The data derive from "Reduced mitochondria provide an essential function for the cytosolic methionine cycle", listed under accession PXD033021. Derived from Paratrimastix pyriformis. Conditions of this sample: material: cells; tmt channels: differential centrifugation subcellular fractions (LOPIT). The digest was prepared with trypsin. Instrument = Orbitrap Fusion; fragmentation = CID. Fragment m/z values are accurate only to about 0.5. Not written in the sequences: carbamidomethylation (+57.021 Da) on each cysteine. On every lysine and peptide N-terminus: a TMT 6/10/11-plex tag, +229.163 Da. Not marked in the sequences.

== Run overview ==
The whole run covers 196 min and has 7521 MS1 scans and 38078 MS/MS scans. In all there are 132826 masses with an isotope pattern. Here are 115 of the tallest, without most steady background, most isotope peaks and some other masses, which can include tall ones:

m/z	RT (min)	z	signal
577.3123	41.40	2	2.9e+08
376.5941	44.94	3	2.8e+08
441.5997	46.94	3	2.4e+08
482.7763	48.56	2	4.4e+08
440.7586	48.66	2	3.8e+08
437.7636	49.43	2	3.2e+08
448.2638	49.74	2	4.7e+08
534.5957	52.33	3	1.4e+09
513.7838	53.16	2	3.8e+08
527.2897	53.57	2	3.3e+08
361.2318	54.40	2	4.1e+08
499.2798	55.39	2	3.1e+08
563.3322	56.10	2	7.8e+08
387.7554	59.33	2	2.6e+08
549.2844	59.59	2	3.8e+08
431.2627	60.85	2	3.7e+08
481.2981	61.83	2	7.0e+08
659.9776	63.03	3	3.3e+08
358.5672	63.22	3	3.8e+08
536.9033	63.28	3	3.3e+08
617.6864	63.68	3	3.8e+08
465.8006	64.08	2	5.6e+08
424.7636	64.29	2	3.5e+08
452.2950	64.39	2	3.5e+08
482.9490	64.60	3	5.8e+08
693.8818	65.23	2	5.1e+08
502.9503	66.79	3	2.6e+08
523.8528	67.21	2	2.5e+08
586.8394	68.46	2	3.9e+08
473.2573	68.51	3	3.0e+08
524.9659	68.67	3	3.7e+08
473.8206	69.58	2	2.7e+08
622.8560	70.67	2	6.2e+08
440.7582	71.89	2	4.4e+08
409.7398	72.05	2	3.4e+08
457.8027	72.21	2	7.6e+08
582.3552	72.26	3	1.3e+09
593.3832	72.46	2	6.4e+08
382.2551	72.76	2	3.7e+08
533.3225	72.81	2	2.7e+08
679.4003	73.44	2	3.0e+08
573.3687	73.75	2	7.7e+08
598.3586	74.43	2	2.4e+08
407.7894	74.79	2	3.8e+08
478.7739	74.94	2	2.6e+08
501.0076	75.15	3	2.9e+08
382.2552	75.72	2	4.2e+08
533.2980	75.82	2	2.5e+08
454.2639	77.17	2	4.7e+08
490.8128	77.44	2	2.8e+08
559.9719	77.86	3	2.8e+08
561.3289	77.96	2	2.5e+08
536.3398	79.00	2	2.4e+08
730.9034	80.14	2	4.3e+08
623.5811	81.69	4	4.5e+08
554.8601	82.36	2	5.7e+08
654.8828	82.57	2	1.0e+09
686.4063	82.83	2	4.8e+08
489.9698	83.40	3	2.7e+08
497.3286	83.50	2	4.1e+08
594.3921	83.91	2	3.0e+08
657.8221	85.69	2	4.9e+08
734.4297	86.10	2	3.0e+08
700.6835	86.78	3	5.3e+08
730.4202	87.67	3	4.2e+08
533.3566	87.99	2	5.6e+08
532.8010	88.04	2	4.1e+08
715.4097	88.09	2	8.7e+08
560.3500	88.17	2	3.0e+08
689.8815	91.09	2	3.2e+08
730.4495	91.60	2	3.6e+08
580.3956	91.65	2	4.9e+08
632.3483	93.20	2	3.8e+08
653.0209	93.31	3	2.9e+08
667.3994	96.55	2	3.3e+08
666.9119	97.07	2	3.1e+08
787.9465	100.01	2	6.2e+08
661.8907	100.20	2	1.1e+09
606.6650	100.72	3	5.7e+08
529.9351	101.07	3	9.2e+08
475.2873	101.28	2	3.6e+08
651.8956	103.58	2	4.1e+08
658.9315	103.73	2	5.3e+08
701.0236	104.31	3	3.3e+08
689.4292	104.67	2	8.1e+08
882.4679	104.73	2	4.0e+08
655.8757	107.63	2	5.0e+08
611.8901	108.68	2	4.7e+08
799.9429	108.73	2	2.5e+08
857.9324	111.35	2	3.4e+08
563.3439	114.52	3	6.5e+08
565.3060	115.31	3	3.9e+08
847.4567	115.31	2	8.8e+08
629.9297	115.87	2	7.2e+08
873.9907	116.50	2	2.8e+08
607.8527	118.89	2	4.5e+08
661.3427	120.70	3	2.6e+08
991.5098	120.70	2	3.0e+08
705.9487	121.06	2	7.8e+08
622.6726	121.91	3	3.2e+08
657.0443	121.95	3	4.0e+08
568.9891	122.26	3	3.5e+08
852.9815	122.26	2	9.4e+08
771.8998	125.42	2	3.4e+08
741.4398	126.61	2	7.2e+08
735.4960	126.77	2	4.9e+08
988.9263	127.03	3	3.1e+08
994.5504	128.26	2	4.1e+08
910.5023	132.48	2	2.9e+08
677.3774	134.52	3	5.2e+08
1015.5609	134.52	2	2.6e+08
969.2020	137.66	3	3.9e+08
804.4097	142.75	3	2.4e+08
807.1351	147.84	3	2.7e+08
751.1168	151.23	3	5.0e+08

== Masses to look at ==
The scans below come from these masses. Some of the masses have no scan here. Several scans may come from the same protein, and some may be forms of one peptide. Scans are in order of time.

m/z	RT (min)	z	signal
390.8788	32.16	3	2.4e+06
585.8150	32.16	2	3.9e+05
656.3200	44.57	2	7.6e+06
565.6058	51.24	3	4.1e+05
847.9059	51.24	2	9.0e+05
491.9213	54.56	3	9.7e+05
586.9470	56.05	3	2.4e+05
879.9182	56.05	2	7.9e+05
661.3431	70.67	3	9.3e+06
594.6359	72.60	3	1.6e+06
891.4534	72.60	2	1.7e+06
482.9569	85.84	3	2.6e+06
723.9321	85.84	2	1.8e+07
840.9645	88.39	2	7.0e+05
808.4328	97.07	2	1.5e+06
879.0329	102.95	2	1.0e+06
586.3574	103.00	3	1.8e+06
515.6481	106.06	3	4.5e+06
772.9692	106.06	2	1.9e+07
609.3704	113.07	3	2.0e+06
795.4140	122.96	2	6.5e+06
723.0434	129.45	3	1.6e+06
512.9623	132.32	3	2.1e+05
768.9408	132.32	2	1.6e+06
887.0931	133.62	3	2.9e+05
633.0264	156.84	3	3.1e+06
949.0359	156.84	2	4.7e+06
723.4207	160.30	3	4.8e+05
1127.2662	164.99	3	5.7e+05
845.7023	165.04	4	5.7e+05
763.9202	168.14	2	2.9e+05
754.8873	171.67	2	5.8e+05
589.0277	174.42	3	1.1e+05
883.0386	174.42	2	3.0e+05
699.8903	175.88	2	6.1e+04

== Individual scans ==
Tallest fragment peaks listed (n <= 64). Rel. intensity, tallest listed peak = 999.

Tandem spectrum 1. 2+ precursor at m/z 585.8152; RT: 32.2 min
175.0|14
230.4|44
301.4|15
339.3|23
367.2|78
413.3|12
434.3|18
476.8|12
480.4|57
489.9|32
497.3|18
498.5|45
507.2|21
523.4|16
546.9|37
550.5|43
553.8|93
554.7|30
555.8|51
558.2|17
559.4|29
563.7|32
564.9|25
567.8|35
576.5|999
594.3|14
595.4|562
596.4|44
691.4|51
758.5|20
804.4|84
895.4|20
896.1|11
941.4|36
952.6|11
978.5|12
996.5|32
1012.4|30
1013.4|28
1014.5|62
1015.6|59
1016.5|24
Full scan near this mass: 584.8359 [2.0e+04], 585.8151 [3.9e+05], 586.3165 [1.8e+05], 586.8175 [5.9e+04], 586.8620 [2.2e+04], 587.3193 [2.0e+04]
Proposed sequence: HIDYHTR
Conf.: 99%
From: Arsenite methyltransferase (PAPYR_6075, A0ABQ8UL97)
Peaks accounted for:
* 595.4 = b3
* 804.4 = y6
* 367.2 = b1
* 480.4 = b2
* 691.4 = y5
* 596.4 = b3 isotope
* 996.5 = b6
* 339.3 = a1
* 758.5 = b4
* 413.3 = y3
* 978.5 = b6-H2O

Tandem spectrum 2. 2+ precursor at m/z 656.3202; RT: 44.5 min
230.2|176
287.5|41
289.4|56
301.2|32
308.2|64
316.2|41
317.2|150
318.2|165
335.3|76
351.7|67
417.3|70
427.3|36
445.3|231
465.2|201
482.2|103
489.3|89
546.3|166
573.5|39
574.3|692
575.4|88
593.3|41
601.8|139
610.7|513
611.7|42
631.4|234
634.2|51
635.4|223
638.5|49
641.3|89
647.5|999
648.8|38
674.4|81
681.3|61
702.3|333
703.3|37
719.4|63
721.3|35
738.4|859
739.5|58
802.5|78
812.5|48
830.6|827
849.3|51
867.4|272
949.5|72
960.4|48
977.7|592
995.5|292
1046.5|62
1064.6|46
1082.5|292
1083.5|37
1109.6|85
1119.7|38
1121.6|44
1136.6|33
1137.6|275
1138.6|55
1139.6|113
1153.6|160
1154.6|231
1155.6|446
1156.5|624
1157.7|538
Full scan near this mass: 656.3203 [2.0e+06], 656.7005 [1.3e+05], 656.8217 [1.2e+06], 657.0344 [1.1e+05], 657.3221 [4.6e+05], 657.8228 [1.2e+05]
Proposed sequence: SQEGAQFCR
Conf.: 99%
From: Eukaryotic peptide chain release factor subunit 1 (PAPYR_376, A0ABQ8UVJ1)
Peaks accounted for:
* 647.5 = precursor-H2O++
* 738.4 = y6
* 830.6 = b6
* 574.3 = b3
* 977.7 = b7
* 702.3 = b5
* 995.5 = y8
* 1137.6 = b8
* 867.4 = y7
* 631.4 = b4
* 445.3 = b2
* 465.2 = y3-NH3
* 546.3 = a3
* 318.2 = y2-NH3
* 317.2 = b1
* 482.2 = y3
* 575.4 = b3 isotope
* 1109.6 = a8
* 674.4 = a5
* 802.5 = a6
* 335.3 = y2
* 949.5 = a7
* 417.3 = a2
* 681.3 = y5
* 739.5 = y6 isotope
* 289.4 = a1
* 1138.6 = b8 isotope
* 849.3 = y7-H2O
* 812.5 = b6-H2O
* 960.4 = b7-NH3
* 593.3 = y4-NH3
* 1119.7 = b8-H2O
* 703.3 = b5 isotope
* 427.3 = b2-H2O
* 721.3 = y6-NH3

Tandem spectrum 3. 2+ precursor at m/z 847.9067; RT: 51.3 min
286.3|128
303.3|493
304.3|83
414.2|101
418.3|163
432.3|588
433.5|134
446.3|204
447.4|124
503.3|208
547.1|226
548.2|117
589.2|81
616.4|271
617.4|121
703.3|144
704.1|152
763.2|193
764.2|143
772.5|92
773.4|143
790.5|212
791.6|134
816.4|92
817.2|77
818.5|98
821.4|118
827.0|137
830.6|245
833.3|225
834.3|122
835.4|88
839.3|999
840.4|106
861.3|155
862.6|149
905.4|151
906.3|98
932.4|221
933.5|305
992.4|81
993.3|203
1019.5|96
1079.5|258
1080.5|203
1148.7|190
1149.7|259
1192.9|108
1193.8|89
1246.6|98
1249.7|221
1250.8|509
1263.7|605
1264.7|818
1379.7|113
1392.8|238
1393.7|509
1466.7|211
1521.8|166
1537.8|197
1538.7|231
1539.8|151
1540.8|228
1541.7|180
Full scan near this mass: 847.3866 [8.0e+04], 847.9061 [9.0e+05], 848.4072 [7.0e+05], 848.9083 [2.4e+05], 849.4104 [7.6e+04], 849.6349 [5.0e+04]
Proposed sequence: SEGLSSAASEDEQR
Conf.: 99%
From: Nucleolar 27S pre-rRNA processing Urb2/Npa2 C-terminal domain-containing protein (PAPYR_2978, A0ABQ8USQ2)
Peaks accounted for:
* 839.3 = precursor-H2O++
* 1263.7 = b11
* 432.3 = y3
* 303.3 = y2
* 616.4 = b4
* 1079.5 = y10
* 1392.8 = b12
* 1249.7 = y12
* 790.5 = b6
* 503.3 = b3
* 446.3 = b2
* 1080.5 = y10 isotope
* 1148.7 = b10
* 418.3 = a2
* 905.4 = y8
* 433.5 = y3 isotope
* 791.6 = b6 isotope
* 617.4 = b4 isotope
* 414.2 = y3-H2O
* 906.3 = y8 isotope
* 1019.5 = b9
* 772.5 = b6-H2O
* 816.4 = y7-H2O
* 992.4 = y9

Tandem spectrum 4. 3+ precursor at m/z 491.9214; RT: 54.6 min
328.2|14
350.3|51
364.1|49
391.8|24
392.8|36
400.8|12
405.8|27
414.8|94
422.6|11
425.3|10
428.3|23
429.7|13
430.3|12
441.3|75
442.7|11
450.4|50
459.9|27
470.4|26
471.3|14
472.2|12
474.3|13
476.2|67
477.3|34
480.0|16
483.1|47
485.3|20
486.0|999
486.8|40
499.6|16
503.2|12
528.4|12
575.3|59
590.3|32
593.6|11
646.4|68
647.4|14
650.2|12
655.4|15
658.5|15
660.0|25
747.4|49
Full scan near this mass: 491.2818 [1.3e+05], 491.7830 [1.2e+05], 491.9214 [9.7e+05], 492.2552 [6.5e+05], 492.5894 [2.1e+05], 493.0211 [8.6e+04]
Proposed sequence: EACHTAVGMLR
Conf.: 99%
From: Nucleolar 27S pre-rRNA processing Urb2/Npa2 C-terminal domain-containing protein (PAPYR_2978, A0ABQ8USQ2)
Peaks accounted for:
* 486.0 = precursor-H2O+++
* 414.8 = b5++
* 646.4 = y6
* 476.2 = y4
* 575.3 = y5
* 450.4 = b6++
* 747.4 = y7
* 590.3 = b3
* 647.4 = y6 isotope

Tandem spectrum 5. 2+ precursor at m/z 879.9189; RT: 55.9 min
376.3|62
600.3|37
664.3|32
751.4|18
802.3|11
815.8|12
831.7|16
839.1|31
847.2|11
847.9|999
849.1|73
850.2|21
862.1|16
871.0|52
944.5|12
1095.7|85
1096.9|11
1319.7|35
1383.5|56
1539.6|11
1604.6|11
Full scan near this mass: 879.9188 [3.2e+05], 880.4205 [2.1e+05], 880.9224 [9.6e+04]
Proposed sequence: M[+15.9949]TADSQEEMDK
Conf.: 90%
From: ornithine decarboxylase (PAPYR_3716, A0ABQ8UPN6)
Peaks accounted for:
* 1095.7 = y7
* 376.3 = y1
* 1383.5 = b10
* 871.0 = precursor-H2O++
* 664.3 = b4
* 1096.9 = y7 isotope

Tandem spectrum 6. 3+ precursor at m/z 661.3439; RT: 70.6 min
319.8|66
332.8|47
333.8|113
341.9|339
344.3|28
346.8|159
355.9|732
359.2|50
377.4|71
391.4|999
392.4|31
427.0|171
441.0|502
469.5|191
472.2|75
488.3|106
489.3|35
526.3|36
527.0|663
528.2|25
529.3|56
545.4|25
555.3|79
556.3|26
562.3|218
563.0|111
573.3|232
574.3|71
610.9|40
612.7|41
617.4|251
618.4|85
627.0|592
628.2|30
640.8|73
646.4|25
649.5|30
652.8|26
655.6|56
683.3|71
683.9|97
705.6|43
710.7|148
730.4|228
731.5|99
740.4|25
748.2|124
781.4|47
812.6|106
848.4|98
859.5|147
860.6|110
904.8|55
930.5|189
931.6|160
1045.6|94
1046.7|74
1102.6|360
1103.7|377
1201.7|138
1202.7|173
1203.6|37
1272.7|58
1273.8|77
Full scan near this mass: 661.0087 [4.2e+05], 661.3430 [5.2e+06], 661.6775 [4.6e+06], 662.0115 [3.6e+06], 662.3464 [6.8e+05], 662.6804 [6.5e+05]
Proposed sequence: NQTHAVGDAEIEEAIR
Conf.: 99%
From: Arsenite methyltransferase (PAPYR_6075, A0ABQ8UL97)
Peaks accounted for:
* 391.4 = b5++
* 355.9 = b4++
* 527.0 = b8++
* 627.0 = b10++
* 441.0 = b6++
* 1102.6 = y10
* 617.4 = y5
* 573.3 = b3
* 730.4 = y6
* 562.3 = b9++
* 469.5 = b7++
* 930.5 = y8
* 859.5 = y7
* 1201.7 = y11
* 748.2 = b12++
* 488.3 = y4
* 812.6 = b13++
* 731.5 = y6 isotope
* 1045.6 = y9
* 618.4 = y5 isotope
* 555.3 = b3-H2O
* 472.2 = b2
* 1046.7 = y9 isotope
* 574.3 = b3 isotope
* 1272.7 = y12
* 359.2 = y3
* 781.4 = b5
* 705.6 = y13++
* 489.3 = y4 isotope
* 344.3 = b1
* 545.4 = a3

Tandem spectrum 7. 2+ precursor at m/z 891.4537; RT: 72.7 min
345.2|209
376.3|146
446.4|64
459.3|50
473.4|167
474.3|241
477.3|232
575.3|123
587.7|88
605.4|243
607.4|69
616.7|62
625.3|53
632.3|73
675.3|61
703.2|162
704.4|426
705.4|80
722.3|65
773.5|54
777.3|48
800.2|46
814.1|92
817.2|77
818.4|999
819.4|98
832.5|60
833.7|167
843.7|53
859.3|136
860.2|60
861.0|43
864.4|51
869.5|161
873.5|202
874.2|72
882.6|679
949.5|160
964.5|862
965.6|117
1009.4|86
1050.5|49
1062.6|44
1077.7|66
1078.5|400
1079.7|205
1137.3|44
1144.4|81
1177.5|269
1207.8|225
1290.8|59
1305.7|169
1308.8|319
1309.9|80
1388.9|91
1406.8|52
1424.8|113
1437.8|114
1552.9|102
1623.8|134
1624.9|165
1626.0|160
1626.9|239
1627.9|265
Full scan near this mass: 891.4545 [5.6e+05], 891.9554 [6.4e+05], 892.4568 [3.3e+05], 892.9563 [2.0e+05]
Proposed sequence: DETGADMEVQTK
Conf.: 99%
From: Eukaryotic peptide chain release factor subunit 1 (PAPYR_376, A0ABQ8UVJ1)
Peaks accounted for:
* 818.4 = b6
* 964.5 = y6
* 882.6 = precursor-H2O++
* 704.4 = y4
* 1078.5 = b8
* 1308.8 = y10
* 1177.5 = b9
* 605.4 = y3
* 474.3 = b2
* 477.3 = y2
* 1207.8 = y9
* 345.2 = b1
* 1305.7 = b10
* 833.7 = y5
* 703.2 = b5
* 949.5 = b7
* 376.3 = y1
* 575.3 = b3
* 965.6 = y6 isotope
* 1437.8 = y11
* 819.4 = b6 isotope
* 1309.9 = y10 isotope
* 705.4 = y4 isotope
* 632.3 = b4
* 446.4 = a2
* 675.3 = a5
* 1290.8 = y10-H2O
* 1406.8 = b11
* 459.3 = y2-H2O
* 1050.5 = a8
* 800.2 = b6-H2O
* 1062.6 = y7-NH3

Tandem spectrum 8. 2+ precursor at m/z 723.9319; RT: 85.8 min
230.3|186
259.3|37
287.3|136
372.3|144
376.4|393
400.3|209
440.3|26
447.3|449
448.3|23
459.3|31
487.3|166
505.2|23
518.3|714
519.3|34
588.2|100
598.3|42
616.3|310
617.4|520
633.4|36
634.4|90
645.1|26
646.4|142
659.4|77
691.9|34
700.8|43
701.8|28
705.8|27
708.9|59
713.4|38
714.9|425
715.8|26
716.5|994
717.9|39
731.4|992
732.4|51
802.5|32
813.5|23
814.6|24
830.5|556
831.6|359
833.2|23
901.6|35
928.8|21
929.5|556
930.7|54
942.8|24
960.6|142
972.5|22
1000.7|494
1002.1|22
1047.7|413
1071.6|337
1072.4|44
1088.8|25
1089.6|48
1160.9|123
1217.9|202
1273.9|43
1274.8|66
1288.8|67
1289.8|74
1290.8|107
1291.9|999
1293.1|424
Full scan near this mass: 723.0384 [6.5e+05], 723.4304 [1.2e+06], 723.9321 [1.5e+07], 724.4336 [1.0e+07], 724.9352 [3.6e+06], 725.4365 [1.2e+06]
Proposed sequence: GLSEDVVAAK
Conf.: 99%
From: Small nuclear ribonucleoprotein component (PAPYR_3939, A0ABQ8UKZ9)
Peaks accounted for:
* 716.5 = y5
* 731.4 = b5
* 518.3 = y3
* 830.5 = b6
* 929.5 = b7
* 617.4 = y4
* 1000.7 = b8
* 447.3 = y2
* 714.9 = precursor-H2O++
* 1047.7 = y8
* 376.4 = y1
* 831.6 = y6
* 1071.6 = b9
* 616.3 = b4
* 400.3 = b2
* 487.3 = b3
* 372.3 = a2
* 960.6 = y7
* 287.3 = b1
* 1160.9 = y9
* 732.4 = b5 isotope
* 598.3 = b4-H2O
* 713.4 = b5-H2O
* 259.3 = a1
* 901.6 = a7
* 519.3 = y3 isotope
* 802.5 = a6
* 459.3 = a3
* 814.6 = y6-NH3
* 813.5 = y6-H2O
* 448.3 = y2 isotope

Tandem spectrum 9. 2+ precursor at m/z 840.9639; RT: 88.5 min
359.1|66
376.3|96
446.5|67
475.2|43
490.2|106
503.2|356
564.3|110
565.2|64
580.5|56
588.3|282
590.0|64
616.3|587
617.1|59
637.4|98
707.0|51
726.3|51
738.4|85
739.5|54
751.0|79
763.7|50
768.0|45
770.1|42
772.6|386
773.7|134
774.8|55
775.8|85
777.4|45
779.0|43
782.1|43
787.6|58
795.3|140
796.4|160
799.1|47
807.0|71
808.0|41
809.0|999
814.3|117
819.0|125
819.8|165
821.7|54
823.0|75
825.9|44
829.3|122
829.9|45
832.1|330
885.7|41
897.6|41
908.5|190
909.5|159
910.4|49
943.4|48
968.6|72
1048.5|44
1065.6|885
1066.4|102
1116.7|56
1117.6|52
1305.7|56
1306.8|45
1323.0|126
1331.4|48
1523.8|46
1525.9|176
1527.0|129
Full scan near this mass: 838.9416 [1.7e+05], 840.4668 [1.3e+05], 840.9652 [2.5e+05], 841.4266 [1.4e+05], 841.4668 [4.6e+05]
Proposed sequence: ESGIPETTFNK
Conf.: 99%
From: Small nuclear ribonucleoprotein component (PAPYR_3939, A0ABQ8UKZ9)
Peaks accounted for:
* 1065.6 = y7
* 616.3 = b4
* 503.2 = b3
* 832.1 = precursor-H2O++
* 588.3 = a4
* 814.3 = a6
* 490.2 = y2
* 637.4 = y3
* 376.3 = y1
* 738.4 = y4
* 968.6 = y6
* 359.1 = b1
* 590.0 = y8++
* 617.1 = b4 isotope
* 943.4 = b7
* 1048.5 = y7-NH3
* 475.2 = a3

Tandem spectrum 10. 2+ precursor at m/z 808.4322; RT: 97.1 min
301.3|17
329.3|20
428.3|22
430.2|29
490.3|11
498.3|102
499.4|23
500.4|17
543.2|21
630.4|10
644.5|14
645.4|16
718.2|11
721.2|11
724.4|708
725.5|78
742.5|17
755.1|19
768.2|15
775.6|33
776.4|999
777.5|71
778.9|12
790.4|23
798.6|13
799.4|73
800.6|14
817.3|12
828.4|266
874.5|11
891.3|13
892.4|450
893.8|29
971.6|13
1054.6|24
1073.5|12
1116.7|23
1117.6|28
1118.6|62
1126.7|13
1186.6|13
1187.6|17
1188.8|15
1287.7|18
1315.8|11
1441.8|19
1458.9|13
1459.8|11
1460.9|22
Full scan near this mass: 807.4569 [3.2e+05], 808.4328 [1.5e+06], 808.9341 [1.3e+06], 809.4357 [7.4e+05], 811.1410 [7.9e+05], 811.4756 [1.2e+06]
Proposed sequence: AELSM[+15.9949]DPEPLLR
Conf.: 99%
From: Small nuclear ribonucleoprotein component (PAPYR_3939, A0ABQ8UKZ9)
Peaks accounted for:
* 724.4 = y6
* 892.4 = b6
* 498.3 = y4
* 725.5 = y6 isotope
* 799.4 = precursor-H2O++
* 1118.6 = b8
* 430.2 = b2
* 499.4 = y4 isotope
* 543.2 = b3

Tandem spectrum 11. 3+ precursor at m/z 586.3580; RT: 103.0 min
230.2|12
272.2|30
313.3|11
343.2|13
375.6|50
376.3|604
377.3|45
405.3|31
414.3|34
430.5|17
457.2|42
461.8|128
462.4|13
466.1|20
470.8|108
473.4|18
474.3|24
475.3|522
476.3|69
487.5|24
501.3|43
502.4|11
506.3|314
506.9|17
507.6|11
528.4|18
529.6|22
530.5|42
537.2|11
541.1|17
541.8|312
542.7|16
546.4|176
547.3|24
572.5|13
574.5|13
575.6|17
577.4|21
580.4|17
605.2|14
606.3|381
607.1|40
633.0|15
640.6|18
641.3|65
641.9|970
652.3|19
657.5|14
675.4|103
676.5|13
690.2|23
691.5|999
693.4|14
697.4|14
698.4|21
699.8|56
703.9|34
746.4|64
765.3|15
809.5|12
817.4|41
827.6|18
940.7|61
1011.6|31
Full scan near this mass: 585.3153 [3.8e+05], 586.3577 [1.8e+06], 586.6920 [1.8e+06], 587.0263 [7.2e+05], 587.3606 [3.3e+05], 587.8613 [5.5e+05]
Proposed sequence: SIAPQTIAAEAVK
Conf.: 99%
From: ornithine decarboxylase (PAPYR_3716, A0ABQ8UPN6)
Peaks accounted for:
* 691.5 = b12++
* 641.9 = b11++
* 376.3 = y1
* 475.3 = y2
* 606.3 = b10++
* 506.3 = b8++
* 541.8 = b9++
* 546.4 = y3
* 461.8 = b7-H2O++
* 470.8 = b7++
* 675.4 = y4
* 476.3 = y2 isotope
* 746.4 = y5
* 377.3 = y1 isotope
* 501.3 = b3
* 817.4 = y6
* 414.3 = b6++
* 1011.6 = b8
* 405.3 = b6-H2O++
* 547.3 = y3 isotope
* 698.4 = a5
* 676.5 = y4 isotope
* 502.4 = b3 isotope

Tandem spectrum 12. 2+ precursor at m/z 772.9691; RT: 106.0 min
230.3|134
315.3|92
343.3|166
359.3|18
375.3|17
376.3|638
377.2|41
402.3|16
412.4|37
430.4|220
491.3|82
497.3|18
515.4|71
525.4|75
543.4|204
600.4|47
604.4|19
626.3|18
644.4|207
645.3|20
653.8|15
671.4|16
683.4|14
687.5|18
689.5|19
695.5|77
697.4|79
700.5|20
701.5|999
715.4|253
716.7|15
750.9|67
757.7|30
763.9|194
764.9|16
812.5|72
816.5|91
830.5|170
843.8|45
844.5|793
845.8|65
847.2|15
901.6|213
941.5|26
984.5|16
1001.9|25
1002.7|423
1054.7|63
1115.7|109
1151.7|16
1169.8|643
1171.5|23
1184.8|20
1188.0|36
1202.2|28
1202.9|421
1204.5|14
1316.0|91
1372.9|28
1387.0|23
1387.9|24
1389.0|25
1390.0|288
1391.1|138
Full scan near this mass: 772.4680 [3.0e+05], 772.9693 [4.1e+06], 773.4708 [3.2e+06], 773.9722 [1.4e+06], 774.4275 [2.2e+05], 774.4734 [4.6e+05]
Proposed sequence: ISITAEPLDK
Conf.: 99%
From: Small nuclear ribonucleoprotein component (PAPYR_3939, A0ABQ8UKZ9)
Peaks accounted for:
* 701.5 = y4
* 844.5 = b6
* 1169.8 = b9
* 376.3 = y1
* 1002.7 = y7
* 1202.9 = y9
* 715.4 = b5
* 430.4 = b2
* 901.6 = y6
* 644.4 = b4
* 543.4 = b3
* 763.9 = precursor-H2O++
* 830.5 = y5
* 343.3 = b1
* 1115.7 = y8
* 315.3 = a1
* 816.5 = a6
* 491.3 = y2
* 697.4 = b5-H2O
* 525.4 = b3-H2O
* 812.5 = y5-H2O
* 515.4 = a3
* 1054.7 = b8
* 377.2 = y1 isotope
* 412.4 = b2-H2O
* 941.5 = b7
* 645.3 = b4 isotope
* 604.4 = y3
* 402.3 = a2
* 1151.7 = b9-H2O

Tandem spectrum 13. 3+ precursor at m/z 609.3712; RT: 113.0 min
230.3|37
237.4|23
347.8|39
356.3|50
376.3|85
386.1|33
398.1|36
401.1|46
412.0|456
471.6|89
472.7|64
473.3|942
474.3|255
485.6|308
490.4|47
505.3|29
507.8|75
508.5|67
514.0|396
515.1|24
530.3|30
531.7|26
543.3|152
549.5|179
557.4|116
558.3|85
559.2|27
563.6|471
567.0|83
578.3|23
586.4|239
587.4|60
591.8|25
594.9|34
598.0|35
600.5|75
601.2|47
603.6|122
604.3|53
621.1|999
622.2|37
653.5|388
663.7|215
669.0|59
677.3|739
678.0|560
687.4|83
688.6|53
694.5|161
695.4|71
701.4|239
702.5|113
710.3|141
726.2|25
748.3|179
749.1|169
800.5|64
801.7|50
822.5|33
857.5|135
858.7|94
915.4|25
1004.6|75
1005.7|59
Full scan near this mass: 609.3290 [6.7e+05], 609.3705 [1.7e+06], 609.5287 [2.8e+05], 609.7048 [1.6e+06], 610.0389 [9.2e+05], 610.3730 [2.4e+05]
Proposed sequence: TILHQFGVDLPK
Conf.: 99%
From: Eukaryotic peptide chain release factor subunit 1 (PAPYR_376, A0ABQ8UVJ1)
Peaks accounted for:
* 621.1 = b9++
* 473.3 = y2
* 677.3 = b10++
* 563.6 = b8++
* 412.0 = b5++
* 514.0 = b7++
* 485.6 = b6++
* 474.3 = y2 isotope
* 586.4 = y3
* 701.4 = y4
* 748.3 = y11++
* 694.5 = b4
* 857.5 = y6
* 603.6 = precursor-H2O+++
* 557.4 = b3
* 702.5 = y4 isotope
* 858.7 = y6 isotope
* 376.3 = y1
* 567.0 = y8++
* 1004.6 = y7
* 695.4 = b4 isotope
* 800.5 = y5
* 587.4 = y3 isotope
* 1005.7 = y7 isotope
* 347.8 = b4++
* 822.5 = b5

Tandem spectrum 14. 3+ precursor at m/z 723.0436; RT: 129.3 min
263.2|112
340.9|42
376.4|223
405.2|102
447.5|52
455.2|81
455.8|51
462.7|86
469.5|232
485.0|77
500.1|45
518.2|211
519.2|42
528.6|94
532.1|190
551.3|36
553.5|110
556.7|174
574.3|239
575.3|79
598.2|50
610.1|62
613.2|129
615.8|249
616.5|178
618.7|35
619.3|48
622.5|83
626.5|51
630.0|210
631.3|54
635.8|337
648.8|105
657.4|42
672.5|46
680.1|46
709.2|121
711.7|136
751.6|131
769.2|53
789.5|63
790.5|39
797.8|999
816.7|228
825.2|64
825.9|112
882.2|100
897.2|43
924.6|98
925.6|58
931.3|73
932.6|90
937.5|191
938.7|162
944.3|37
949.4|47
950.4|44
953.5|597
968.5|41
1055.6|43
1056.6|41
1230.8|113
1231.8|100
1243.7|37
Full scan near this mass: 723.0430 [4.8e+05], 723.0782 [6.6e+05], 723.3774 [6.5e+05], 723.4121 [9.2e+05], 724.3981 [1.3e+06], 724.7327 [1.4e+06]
Proposed sequence: VPNN[+0.9840]GLVMYCGTILTER
Conf.: 70%
Close rivals: VPN[+0.9840]NGLVMYCGTILTER, probability 10%
From: Eukaryotic peptide chain release factor subunit 1 (PAPYR_376, A0ABQ8UVJ1)
Peaks accounted for, assuming the first:
* 518.2 = y4
* 556.7 = y9++
* 613.2 = y5-H2O or y10-H2O++
* 405.2 = y3
* 882.2 = b14++
* 924.6 = b7
* 528.6 = b8++
* 932.6 = b15++
* 462.7 = b7++
* 622.5 = y10++
* 789.5 = y7
* 610.1 = b9++
* 925.6 = b7 isotope
* 631.3 = y5
* 949.4 = y8
* 1055.6 = b8
* 790.5 = y7 isotope
* 1243.7 = y10

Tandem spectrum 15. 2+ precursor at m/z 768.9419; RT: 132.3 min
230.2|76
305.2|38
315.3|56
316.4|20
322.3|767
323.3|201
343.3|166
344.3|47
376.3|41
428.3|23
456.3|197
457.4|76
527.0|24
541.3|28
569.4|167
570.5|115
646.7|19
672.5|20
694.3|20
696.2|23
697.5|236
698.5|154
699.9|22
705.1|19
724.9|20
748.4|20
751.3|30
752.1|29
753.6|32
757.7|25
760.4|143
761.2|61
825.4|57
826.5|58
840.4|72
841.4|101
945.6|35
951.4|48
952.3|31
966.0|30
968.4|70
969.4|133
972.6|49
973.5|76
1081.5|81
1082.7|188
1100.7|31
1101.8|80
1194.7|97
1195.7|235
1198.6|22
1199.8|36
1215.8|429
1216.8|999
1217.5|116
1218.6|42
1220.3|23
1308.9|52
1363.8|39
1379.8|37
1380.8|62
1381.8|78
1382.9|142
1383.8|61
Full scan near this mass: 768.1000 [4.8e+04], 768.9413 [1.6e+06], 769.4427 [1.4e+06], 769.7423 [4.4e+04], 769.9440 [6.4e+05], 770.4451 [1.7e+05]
Proposed sequence: LLLQAGFQDFR
Conf.: 99%
From: Arsenite methyltransferase (PAPYR_6075, A0ABQ8UL97)
Peaks accounted for:
* 322.3 = y2
* 1215.8 = b9
* 697.5 = b4
* 456.3 = b2
* 1082.7 = b8-H2O
* 569.4 = b3
* 343.3 = b1
* 1194.7 = y10
* 1081.5 = y9
* 457.4 = b2 isotope
* 840.4 = y7
* 968.4 = y8
* 825.4 = b6
* 315.3 = a1
* 972.6 = b7
* 951.4 = y8-NH3
* 305.2 = y2-NH3
* 1100.7 = b8
* 952.3 = y8-NH3 isotope
* 751.3 = y6-H2O
* 428.3 = a2
* 1198.6 = b9-NH3
* 694.3 = y5-H2O

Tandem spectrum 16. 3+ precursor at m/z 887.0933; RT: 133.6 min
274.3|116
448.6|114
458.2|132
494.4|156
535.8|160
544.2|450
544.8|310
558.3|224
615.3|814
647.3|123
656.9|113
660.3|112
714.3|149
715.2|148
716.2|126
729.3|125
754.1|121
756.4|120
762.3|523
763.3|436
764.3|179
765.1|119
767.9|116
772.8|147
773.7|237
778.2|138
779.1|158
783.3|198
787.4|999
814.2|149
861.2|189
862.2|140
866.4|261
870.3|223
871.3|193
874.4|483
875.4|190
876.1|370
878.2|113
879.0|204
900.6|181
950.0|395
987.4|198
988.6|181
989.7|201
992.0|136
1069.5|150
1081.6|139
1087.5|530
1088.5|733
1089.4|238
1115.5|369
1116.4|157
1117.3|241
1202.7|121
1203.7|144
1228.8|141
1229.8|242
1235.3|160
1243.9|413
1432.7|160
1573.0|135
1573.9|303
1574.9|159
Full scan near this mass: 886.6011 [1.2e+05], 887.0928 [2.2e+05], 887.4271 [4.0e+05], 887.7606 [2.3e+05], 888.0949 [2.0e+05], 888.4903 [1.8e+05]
Proposed sequence: LEELCLQLDNDPEVDEDEVR
Conf.: 99%
From: Uncharacterized protein (PAPYR_507, A0ABQ8UTT2)
Peaks accounted for:
* 787.4 = b11++
* 1087.5 = y9
* 762.3 = y6
* 874.4 = b5
* 544.2 = y9++
* 1115.5 = b7
* 987.4 = b6
* 875.4 = b5 isotope
* 861.2 = y7
* 1116.4 = b7 isotope
* 1069.5 = y9-H2O
* 714.3 = b4
* 772.8 = y13++
* 1228.8 = b8
* 729.3 = b10++
* 647.3 = y5
* 1202.7 = y10
* 274.3 = y2

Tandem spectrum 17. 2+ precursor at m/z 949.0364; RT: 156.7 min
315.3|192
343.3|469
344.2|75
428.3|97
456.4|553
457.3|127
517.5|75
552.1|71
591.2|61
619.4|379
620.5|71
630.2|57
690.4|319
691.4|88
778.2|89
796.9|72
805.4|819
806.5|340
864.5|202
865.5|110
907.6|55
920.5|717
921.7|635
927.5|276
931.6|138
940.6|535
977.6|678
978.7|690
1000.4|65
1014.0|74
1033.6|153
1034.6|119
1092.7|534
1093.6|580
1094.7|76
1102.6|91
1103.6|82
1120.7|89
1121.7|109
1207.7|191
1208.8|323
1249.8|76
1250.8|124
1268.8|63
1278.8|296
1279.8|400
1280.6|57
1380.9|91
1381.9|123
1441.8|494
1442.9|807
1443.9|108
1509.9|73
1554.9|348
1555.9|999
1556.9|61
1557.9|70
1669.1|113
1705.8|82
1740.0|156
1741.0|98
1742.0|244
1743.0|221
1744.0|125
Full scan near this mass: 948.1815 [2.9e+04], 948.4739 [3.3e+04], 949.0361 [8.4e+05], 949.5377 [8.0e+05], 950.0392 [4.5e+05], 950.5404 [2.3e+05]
Proposed sequence: IIYADDLSFLQTLR
Conf.: 99%
From: ornithine decarboxylase (PAPYR_3716, A0ABQ8UPN6)
Peaks accounted for:
* 805.4 = b5
* 920.5 = b6
* 977.6 = y8
* 456.4 = b2
* 1092.7 = y9
* 1441.8 = y12
* 343.3 = b1
* 619.4 = b3
* 1554.9 = y13
* 806.5 = b5 isotope
* 690.4 = b4
* 1278.8 = y11
* 864.5 = y7
* 315.3 = a1
* 1207.7 = y10
* 1033.6 = b7
* 457.3 = b2 isotope
* 1034.6 = b7 isotope
* 865.5 = y7 isotope
* 428.3 = a2
* 1380.9 = b10
* 1102.6 = b8-H2O
* 1120.7 = b8
* 778.2 = y13++
* 691.4 = b4 isotope
* 1249.8 = b9-H2O
* 517.5 = y4
* 620.5 = b3 isotope
* 591.2 = a3
* 630.2 = y5

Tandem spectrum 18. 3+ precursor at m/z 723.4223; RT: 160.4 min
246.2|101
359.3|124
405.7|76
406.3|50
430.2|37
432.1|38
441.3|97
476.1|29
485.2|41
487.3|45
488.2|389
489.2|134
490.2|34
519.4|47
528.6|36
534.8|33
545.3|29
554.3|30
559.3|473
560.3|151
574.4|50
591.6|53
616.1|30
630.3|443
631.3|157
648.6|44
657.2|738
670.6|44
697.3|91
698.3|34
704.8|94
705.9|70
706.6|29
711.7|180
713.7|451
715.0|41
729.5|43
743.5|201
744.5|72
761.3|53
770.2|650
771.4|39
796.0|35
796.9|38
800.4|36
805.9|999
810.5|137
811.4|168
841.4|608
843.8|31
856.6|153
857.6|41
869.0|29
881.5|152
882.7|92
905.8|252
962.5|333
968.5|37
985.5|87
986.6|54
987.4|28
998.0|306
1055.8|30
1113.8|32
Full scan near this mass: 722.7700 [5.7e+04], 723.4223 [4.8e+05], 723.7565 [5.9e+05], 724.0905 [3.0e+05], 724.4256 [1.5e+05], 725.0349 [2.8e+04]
Proposed sequence: SLGPLLASSQELLAAEIAR
Conf.: 99%
From: Nucleolar 27S pre-rRNA processing Urb2/Npa2 C-terminal domain-containing protein (PAPYR_2978, A0ABQ8USQ2)
Peaks accounted for:
* 805.9 = b14++
* 657.2 = b11++
* 770.2 = b13++
* 841.4 = y16++ or b15++
* 559.3 = y5
* 713.7 = b12++
* 630.3 = y6
* 488.2 = y4
* 962.5 = b17++
* 998.0 = b18++
* 905.8 = b16++
* 743.5 = y7
* 631.3 = y6 isotope
* 856.6 = y8
* 881.5 = b7
* 560.3 = y5 isotope
* 810.5 = b6
* 489.2 = y4 isotope
* 359.3 = y3
* 246.2 = y2
* 441.3 = b7++
* 882.7 = b7 isotope
* 697.3 = b5
* 985.5 = y9
* 744.5 = y7 isotope
* 986.6 = y9 isotope
* 487.3 = b3
* 857.6 = y8 isotope
* 430.2 = b2
* 698.3 = b5 isotope
* 1113.8 = y10

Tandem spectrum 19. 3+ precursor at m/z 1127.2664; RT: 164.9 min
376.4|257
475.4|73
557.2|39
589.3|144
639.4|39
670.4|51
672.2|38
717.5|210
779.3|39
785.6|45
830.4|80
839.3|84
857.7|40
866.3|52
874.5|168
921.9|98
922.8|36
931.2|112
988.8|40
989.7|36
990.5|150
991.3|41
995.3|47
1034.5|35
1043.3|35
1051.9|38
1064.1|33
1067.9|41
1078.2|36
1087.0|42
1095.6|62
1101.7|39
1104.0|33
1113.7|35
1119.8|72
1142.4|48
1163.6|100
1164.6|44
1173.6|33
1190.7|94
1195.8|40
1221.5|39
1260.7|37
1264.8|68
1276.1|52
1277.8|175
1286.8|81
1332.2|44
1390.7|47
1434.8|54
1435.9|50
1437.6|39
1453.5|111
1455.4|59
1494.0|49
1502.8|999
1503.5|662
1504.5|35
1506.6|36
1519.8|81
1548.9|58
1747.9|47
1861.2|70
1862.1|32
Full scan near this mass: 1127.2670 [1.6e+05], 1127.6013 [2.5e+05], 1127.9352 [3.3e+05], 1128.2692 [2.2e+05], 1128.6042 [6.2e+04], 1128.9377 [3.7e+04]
Proposed sequence: IVDISYGGETGLNQAIELSAECLQNVK
Conf.: 99%
From: Eukaryotic peptide chain release factor subunit 1 (PAPYR_376, A0ABQ8UVJ1)
Peaks accounted for:
* 1502.8 = b26++
* 376.4 = y1
* 717.5 = y4
* 1277.8 = y9
* 874.5 = b15++
* 990.5 = y6
* 589.3 = y3
* 931.2 = b16++
* 1453.5 = b25++
* 1163.6 = b9
* 921.9 = b16-H2O++
* 1190.7 = y8
* 839.3 = b14++
* 1519.8 = y11
* 830.4 = y5 or b14-H2O++
* 475.4 = y2
* 1119.8 = y7
* 1861.2 = b16
* 1264.8 = b10
* 1095.6 = b19++
* 1548.9 = b13
* 1434.8 = b12
* 670.4 = b4
* 1435.9 = b12 isotope
* 1494.0 = b26-H2O++
* 1747.9 = b15
* 1390.7 = y10
* 1332.2 = b23++
* 1164.6 = b9 isotope
* 1195.8 = b21++
* 639.4 = y9++
* 1101.7 = y7-H2O
* 557.2 = b3
* 1260.7 = y9-NH3
* 1034.5 = b8
* 1862.1 = b16 isotope

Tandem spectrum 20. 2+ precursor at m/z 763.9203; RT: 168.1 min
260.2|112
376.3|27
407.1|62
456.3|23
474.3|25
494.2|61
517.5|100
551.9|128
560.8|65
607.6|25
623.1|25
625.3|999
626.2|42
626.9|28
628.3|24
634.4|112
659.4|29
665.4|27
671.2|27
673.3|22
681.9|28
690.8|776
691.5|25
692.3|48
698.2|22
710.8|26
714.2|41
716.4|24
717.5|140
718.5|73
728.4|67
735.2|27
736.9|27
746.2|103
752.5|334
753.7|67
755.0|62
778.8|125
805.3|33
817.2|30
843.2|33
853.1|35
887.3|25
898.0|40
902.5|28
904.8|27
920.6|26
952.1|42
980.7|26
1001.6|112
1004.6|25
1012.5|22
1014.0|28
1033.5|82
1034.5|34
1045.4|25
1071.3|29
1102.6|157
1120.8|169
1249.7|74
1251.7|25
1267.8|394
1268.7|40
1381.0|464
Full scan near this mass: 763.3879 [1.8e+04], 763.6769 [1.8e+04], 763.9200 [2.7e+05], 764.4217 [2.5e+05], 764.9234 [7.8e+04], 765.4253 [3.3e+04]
Against scan 17, this peptide measures about 370.23 Da lighter. Recurring here: that scan's b2, b4, b6, b7, b8 and b10. Shifted by that mass: that scan's y5 to 260.2 (y2 here), y7 to 494.2 (y4 here).
Proposed sequence: IIYADDLSFLQ
Conf.: 99%
From: ornithine decarboxylase (PAPYR_3716, A0ABQ8UPN6)
Peaks accounted for:
* 690.8 = b4
* 1381.0 = b10
* 1267.8 = b9
* 1120.8 = b8
* 1102.6 = b8-H2O
* 260.2 = y2
* 1033.5 = b7
* 1249.7 = b9-H2O
* 755.0 = precursor-H2O++
* 494.2 = y4
* 1268.7 = b9 isotope
* 1034.5 = b7 isotope
* 902.5 = b6-H2O
* 920.6 = b6
* 456.3 = b2

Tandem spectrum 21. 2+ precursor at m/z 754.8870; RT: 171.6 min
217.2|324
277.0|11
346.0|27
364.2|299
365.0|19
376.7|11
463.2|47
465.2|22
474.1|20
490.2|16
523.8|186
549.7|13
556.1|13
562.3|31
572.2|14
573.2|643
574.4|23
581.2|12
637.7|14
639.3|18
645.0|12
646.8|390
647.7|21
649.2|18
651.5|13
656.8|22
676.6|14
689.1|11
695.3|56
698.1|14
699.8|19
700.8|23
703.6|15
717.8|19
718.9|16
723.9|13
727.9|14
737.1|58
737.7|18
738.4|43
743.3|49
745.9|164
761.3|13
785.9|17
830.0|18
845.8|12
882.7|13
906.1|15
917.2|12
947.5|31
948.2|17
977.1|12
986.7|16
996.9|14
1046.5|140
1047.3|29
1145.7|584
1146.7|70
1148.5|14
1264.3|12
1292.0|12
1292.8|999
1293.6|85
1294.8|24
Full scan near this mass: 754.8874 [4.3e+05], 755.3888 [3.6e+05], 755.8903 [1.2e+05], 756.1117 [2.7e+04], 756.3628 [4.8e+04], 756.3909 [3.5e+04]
Proposed sequence: MEVGDWVVFPT
Conf.: 99%
From: ornithine decarboxylase (PAPYR_3716, A0ABQ8UPN6)
Peaks accounted for:
* 1292.8 = b9
* 1145.7 = b8
* 217.2 = y2
* 364.2 = y3
* 745.9 = precursor-H2O++
* 1046.5 = b7
* 1293.6 = b9 isotope
* 1146.7 = b8 isotope
* 743.3 = b5-H2O
* 463.2 = y4
* 947.5 = b6
* 562.3 = y5
* 1047.3 = b7 isotope

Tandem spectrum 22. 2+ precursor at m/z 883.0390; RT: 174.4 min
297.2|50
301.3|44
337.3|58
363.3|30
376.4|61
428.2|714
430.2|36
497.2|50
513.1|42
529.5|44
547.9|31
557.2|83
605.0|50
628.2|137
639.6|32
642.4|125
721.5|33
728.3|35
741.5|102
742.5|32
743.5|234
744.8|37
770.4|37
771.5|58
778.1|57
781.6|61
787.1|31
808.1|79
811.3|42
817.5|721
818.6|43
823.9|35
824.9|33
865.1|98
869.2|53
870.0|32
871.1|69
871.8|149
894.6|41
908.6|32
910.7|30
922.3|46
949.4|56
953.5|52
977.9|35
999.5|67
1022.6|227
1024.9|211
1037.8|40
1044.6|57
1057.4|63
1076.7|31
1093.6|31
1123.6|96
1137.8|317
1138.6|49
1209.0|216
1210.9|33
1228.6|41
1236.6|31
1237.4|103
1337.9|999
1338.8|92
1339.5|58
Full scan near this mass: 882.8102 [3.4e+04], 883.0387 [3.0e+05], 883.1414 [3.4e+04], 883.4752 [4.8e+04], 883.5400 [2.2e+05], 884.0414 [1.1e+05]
Proposed sequence: SIVLTPLAIAEPQAL
Conf.: 99%
From: Small nuclear ribonucleoprotein component (PAPYR_3939, A0ABQ8UKZ9)
Peaks accounted for:
* 1337.9 = b11
* 428.2 = y4
* 1137.8 = b9
* 743.5 = b5
* 1022.6 = y10
* 1209.0 = b10
* 1024.9 = b8
* 628.2 = y6
* 642.4 = b4
* 741.5 = y7
* 1123.6 = y11
* 1338.8 = b11 isotope
* 557.2 = y5
* 529.5 = b3
* 430.2 = b2
* 742.5 = y7 isotope
* 908.6 = y9-NH3
* 1236.6 = y12

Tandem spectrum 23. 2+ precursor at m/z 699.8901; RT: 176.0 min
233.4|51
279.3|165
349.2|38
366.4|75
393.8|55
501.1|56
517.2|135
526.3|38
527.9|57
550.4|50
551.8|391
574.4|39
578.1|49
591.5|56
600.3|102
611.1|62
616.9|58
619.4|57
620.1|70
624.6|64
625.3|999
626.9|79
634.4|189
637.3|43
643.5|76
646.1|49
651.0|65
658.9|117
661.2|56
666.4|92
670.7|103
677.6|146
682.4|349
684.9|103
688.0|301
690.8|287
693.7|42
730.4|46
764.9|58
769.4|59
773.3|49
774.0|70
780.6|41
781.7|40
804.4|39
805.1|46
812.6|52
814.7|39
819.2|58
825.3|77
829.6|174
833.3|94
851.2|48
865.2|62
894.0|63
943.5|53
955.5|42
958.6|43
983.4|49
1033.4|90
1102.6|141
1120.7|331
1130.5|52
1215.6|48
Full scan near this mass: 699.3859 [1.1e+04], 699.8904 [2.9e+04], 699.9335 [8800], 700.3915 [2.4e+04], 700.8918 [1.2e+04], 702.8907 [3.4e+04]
Against scan 20, this peptide measures about 128.06 Da lighter. Shared peaks include scan 20's b7 and b8. Moved by the same mass: that scan's y4 to 366.4 (y3 here).
Proposed sequence: IIYADDLSFL
Conf.: 80%
From: ornithine decarboxylase (PAPYR_3716, A0ABQ8UPN6), if the peptide is right
Peaks accounted for:
* 1120.7 = b8
* 279.3 = y2
* 1102.6 = b8-H2O
* 1033.4 = b7
* 366.4 = y3
* 619.4 = b3
* 591.5 = a3
* 943.5 = y8
* 780.6 = y7

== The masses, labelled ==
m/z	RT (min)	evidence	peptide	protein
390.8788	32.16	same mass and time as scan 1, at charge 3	HIDYHTR	Arsenite methyltransferase (A0ABQ8UL97)
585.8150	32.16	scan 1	HIDYHTR	Arsenite methyltransferase (A0ABQ8UL97)
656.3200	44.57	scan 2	SQEGAQFCR	Eukaryotic peptide chain release factor subunit 1 (A0ABQ8UVJ1)
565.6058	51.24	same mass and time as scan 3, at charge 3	SEGLSSAASEDEQR	Nucleolar 27S pre-rRNA processing Urb2/Npa2 C-terminal domain-containing protein (A0ABQ8USQ2)
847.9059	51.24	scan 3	SEGLSSAASEDEQR	Nucleolar 27S pre-rRNA processing Urb2/Npa2 C-terminal domain-containing protein (A0ABQ8USQ2)
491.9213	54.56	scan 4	EACHTAVGMLR	Nucleolar 27S pre-rRNA processing Urb2/Npa2 C-terminal domain-containing protein (A0ABQ8USQ2)
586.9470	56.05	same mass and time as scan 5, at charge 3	M[+15.9949]TADSQEEMDK	ornithine decarboxylase (A0ABQ8UPN6)
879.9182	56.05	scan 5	M[+15.9949]TADSQEEMDK	ornithine decarboxylase (A0ABQ8UPN6)
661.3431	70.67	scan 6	NQTHAVGDAEIEEAIR	Arsenite methyltransferase (A0ABQ8UL97)
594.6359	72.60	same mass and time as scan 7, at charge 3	DETGADMEVQTK	Eukaryotic peptide chain release factor subunit 1 (A0ABQ8UVJ1)
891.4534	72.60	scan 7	DETGADMEVQTK	Eukaryotic peptide chain release factor subunit 1 (A0ABQ8UVJ1)
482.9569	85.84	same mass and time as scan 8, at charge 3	GLSEDVVAAK	Small nuclear ribonucleoprotein component (A0ABQ8UKZ9)
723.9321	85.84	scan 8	GLSEDVVAAK	Small nuclear ribonucleoprotein component (A0ABQ8UKZ9)
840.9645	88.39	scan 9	ESGIPETTFNK	Small nuclear ribonucleoprotein component (A0ABQ8UKZ9)
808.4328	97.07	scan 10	AELSM[+15.9949]DPEPLLR	Small nuclear ribonucleoprotein component (A0ABQ8UKZ9)
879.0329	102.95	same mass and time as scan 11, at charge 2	SIAPQTIAAEAVK	ornithine decarboxylase (A0ABQ8UPN6)
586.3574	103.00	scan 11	SIAPQTIAAEAVK	ornithine decarboxylase (A0ABQ8UPN6)
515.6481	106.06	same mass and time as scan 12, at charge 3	ISITAEPLDK	Small nuclear ribonucleoprotein component (A0ABQ8UKZ9)
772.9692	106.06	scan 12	ISITAEPLDK	Small nuclear ribonucleoprotein component (A0ABQ8UKZ9)
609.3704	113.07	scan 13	TILHQFGVDLPK	Eukaryotic peptide chain release factor subunit 1 (A0ABQ8UVJ1)
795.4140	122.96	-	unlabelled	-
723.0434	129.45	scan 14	VPNN[+0.9840]GLVMYCGTILTER (site uncertain)	Eukaryotic peptide chain release factor subunit 1 (A0ABQ8UVJ1)
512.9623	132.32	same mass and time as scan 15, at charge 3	LLLQAGFQDFR	Arsenite methyltransferase (A0ABQ8UL97)
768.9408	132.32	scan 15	LLLQAGFQDFR	Arsenite methyltransferase (A0ABQ8UL97)
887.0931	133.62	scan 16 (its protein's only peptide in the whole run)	LEELCLQLDNDPEVDEDEVR	Uncharacterized protein (A0ABQ8UTT2) (rests on one peptide)
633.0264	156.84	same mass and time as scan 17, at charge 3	IIYADDLSFLQTLR	ornithine decarboxylase (A0ABQ8UPN6)
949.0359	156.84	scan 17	IIYADDLSFLQTLR	ornithine decarboxylase (A0ABQ8UPN6)
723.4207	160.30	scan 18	SLGPLLASSQELLAAEIAR	Nucleolar 27S pre-rRNA processing Urb2/Npa2 C-terminal domain-containing protein (A0ABQ8USQ2)
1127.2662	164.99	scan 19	IVDISYGGETGLNQAIELSAECLQNVK	Eukaryotic peptide chain release factor subunit 1 (A0ABQ8UVJ1)
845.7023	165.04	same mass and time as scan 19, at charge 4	IVDISYGGETGLNQAIELSAECLQNVK	Eukaryotic peptide chain release factor subunit 1 (A0ABQ8UVJ1)
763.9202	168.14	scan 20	IIYADDLSFLQ	ornithine decarboxylase (A0ABQ8UPN6)
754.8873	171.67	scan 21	MEVGDWVVFPT	ornithine decarboxylase (A0ABQ8UPN6)
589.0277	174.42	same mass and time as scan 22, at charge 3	SIVLTPLAIAEPQAL	Small nuclear ribonucleoprotein component (A0ABQ8UKZ9)
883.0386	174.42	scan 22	SIVLTPLAIAEPQAL	Small nuclear ribonucleoprotein component (A0ABQ8UKZ9)
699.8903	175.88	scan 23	IIYADDLSFL (uncertain)	ornithine decarboxylase (A0ABQ8UPN6), if the peptide is right

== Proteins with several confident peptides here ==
- Scans 1, 6 and 15: 3 peptides of Arsenite methyltransferase (PAPYR_6075, A0ABQ8UL97). These scans cover residues 114-120, 223-233 and 546-561 of its 724 residues.
- Scans 2, 7, 13, 14 and 19: 5 peptides of Eukaryotic peptide chain release factor subunit 1 (PAPYR_376, A0ABQ8UVJ1). These scans cover residues 112-128, 190-201, 276-302, 382-393 and 418-426 of its 546 residues.
- Scans 3, 4 and 18: 3 peptides of Nucleolar 27S pre-rRNA processing Urb2/Npa2 C-terminal domain-containing protein (PAPYR_2978, A0ABQ8USQ2). These scans cover residues 928-941, 1542-1560 and 1813-1823 of its 1858 residues.
- Scans 5, 11, 17, 20 and 21: 5 peptides of ornithine decarboxylase (PAPYR_3716, A0ABQ8UPN6). These scans cover residues 7-19, 128-138, 353-363 and 383-396 of its 400 residues. Scan 23 may belong here too.
- Scans 8, 9, 10, 12 and 22: 5 peptides of Small nuclear ribonucleoprotein component (PAPYR_3939, A0ABQ8UKZ9). These scans cover residues 135-145, 450-461, 732-741, 938-952 and 965-974 of its 995 residues.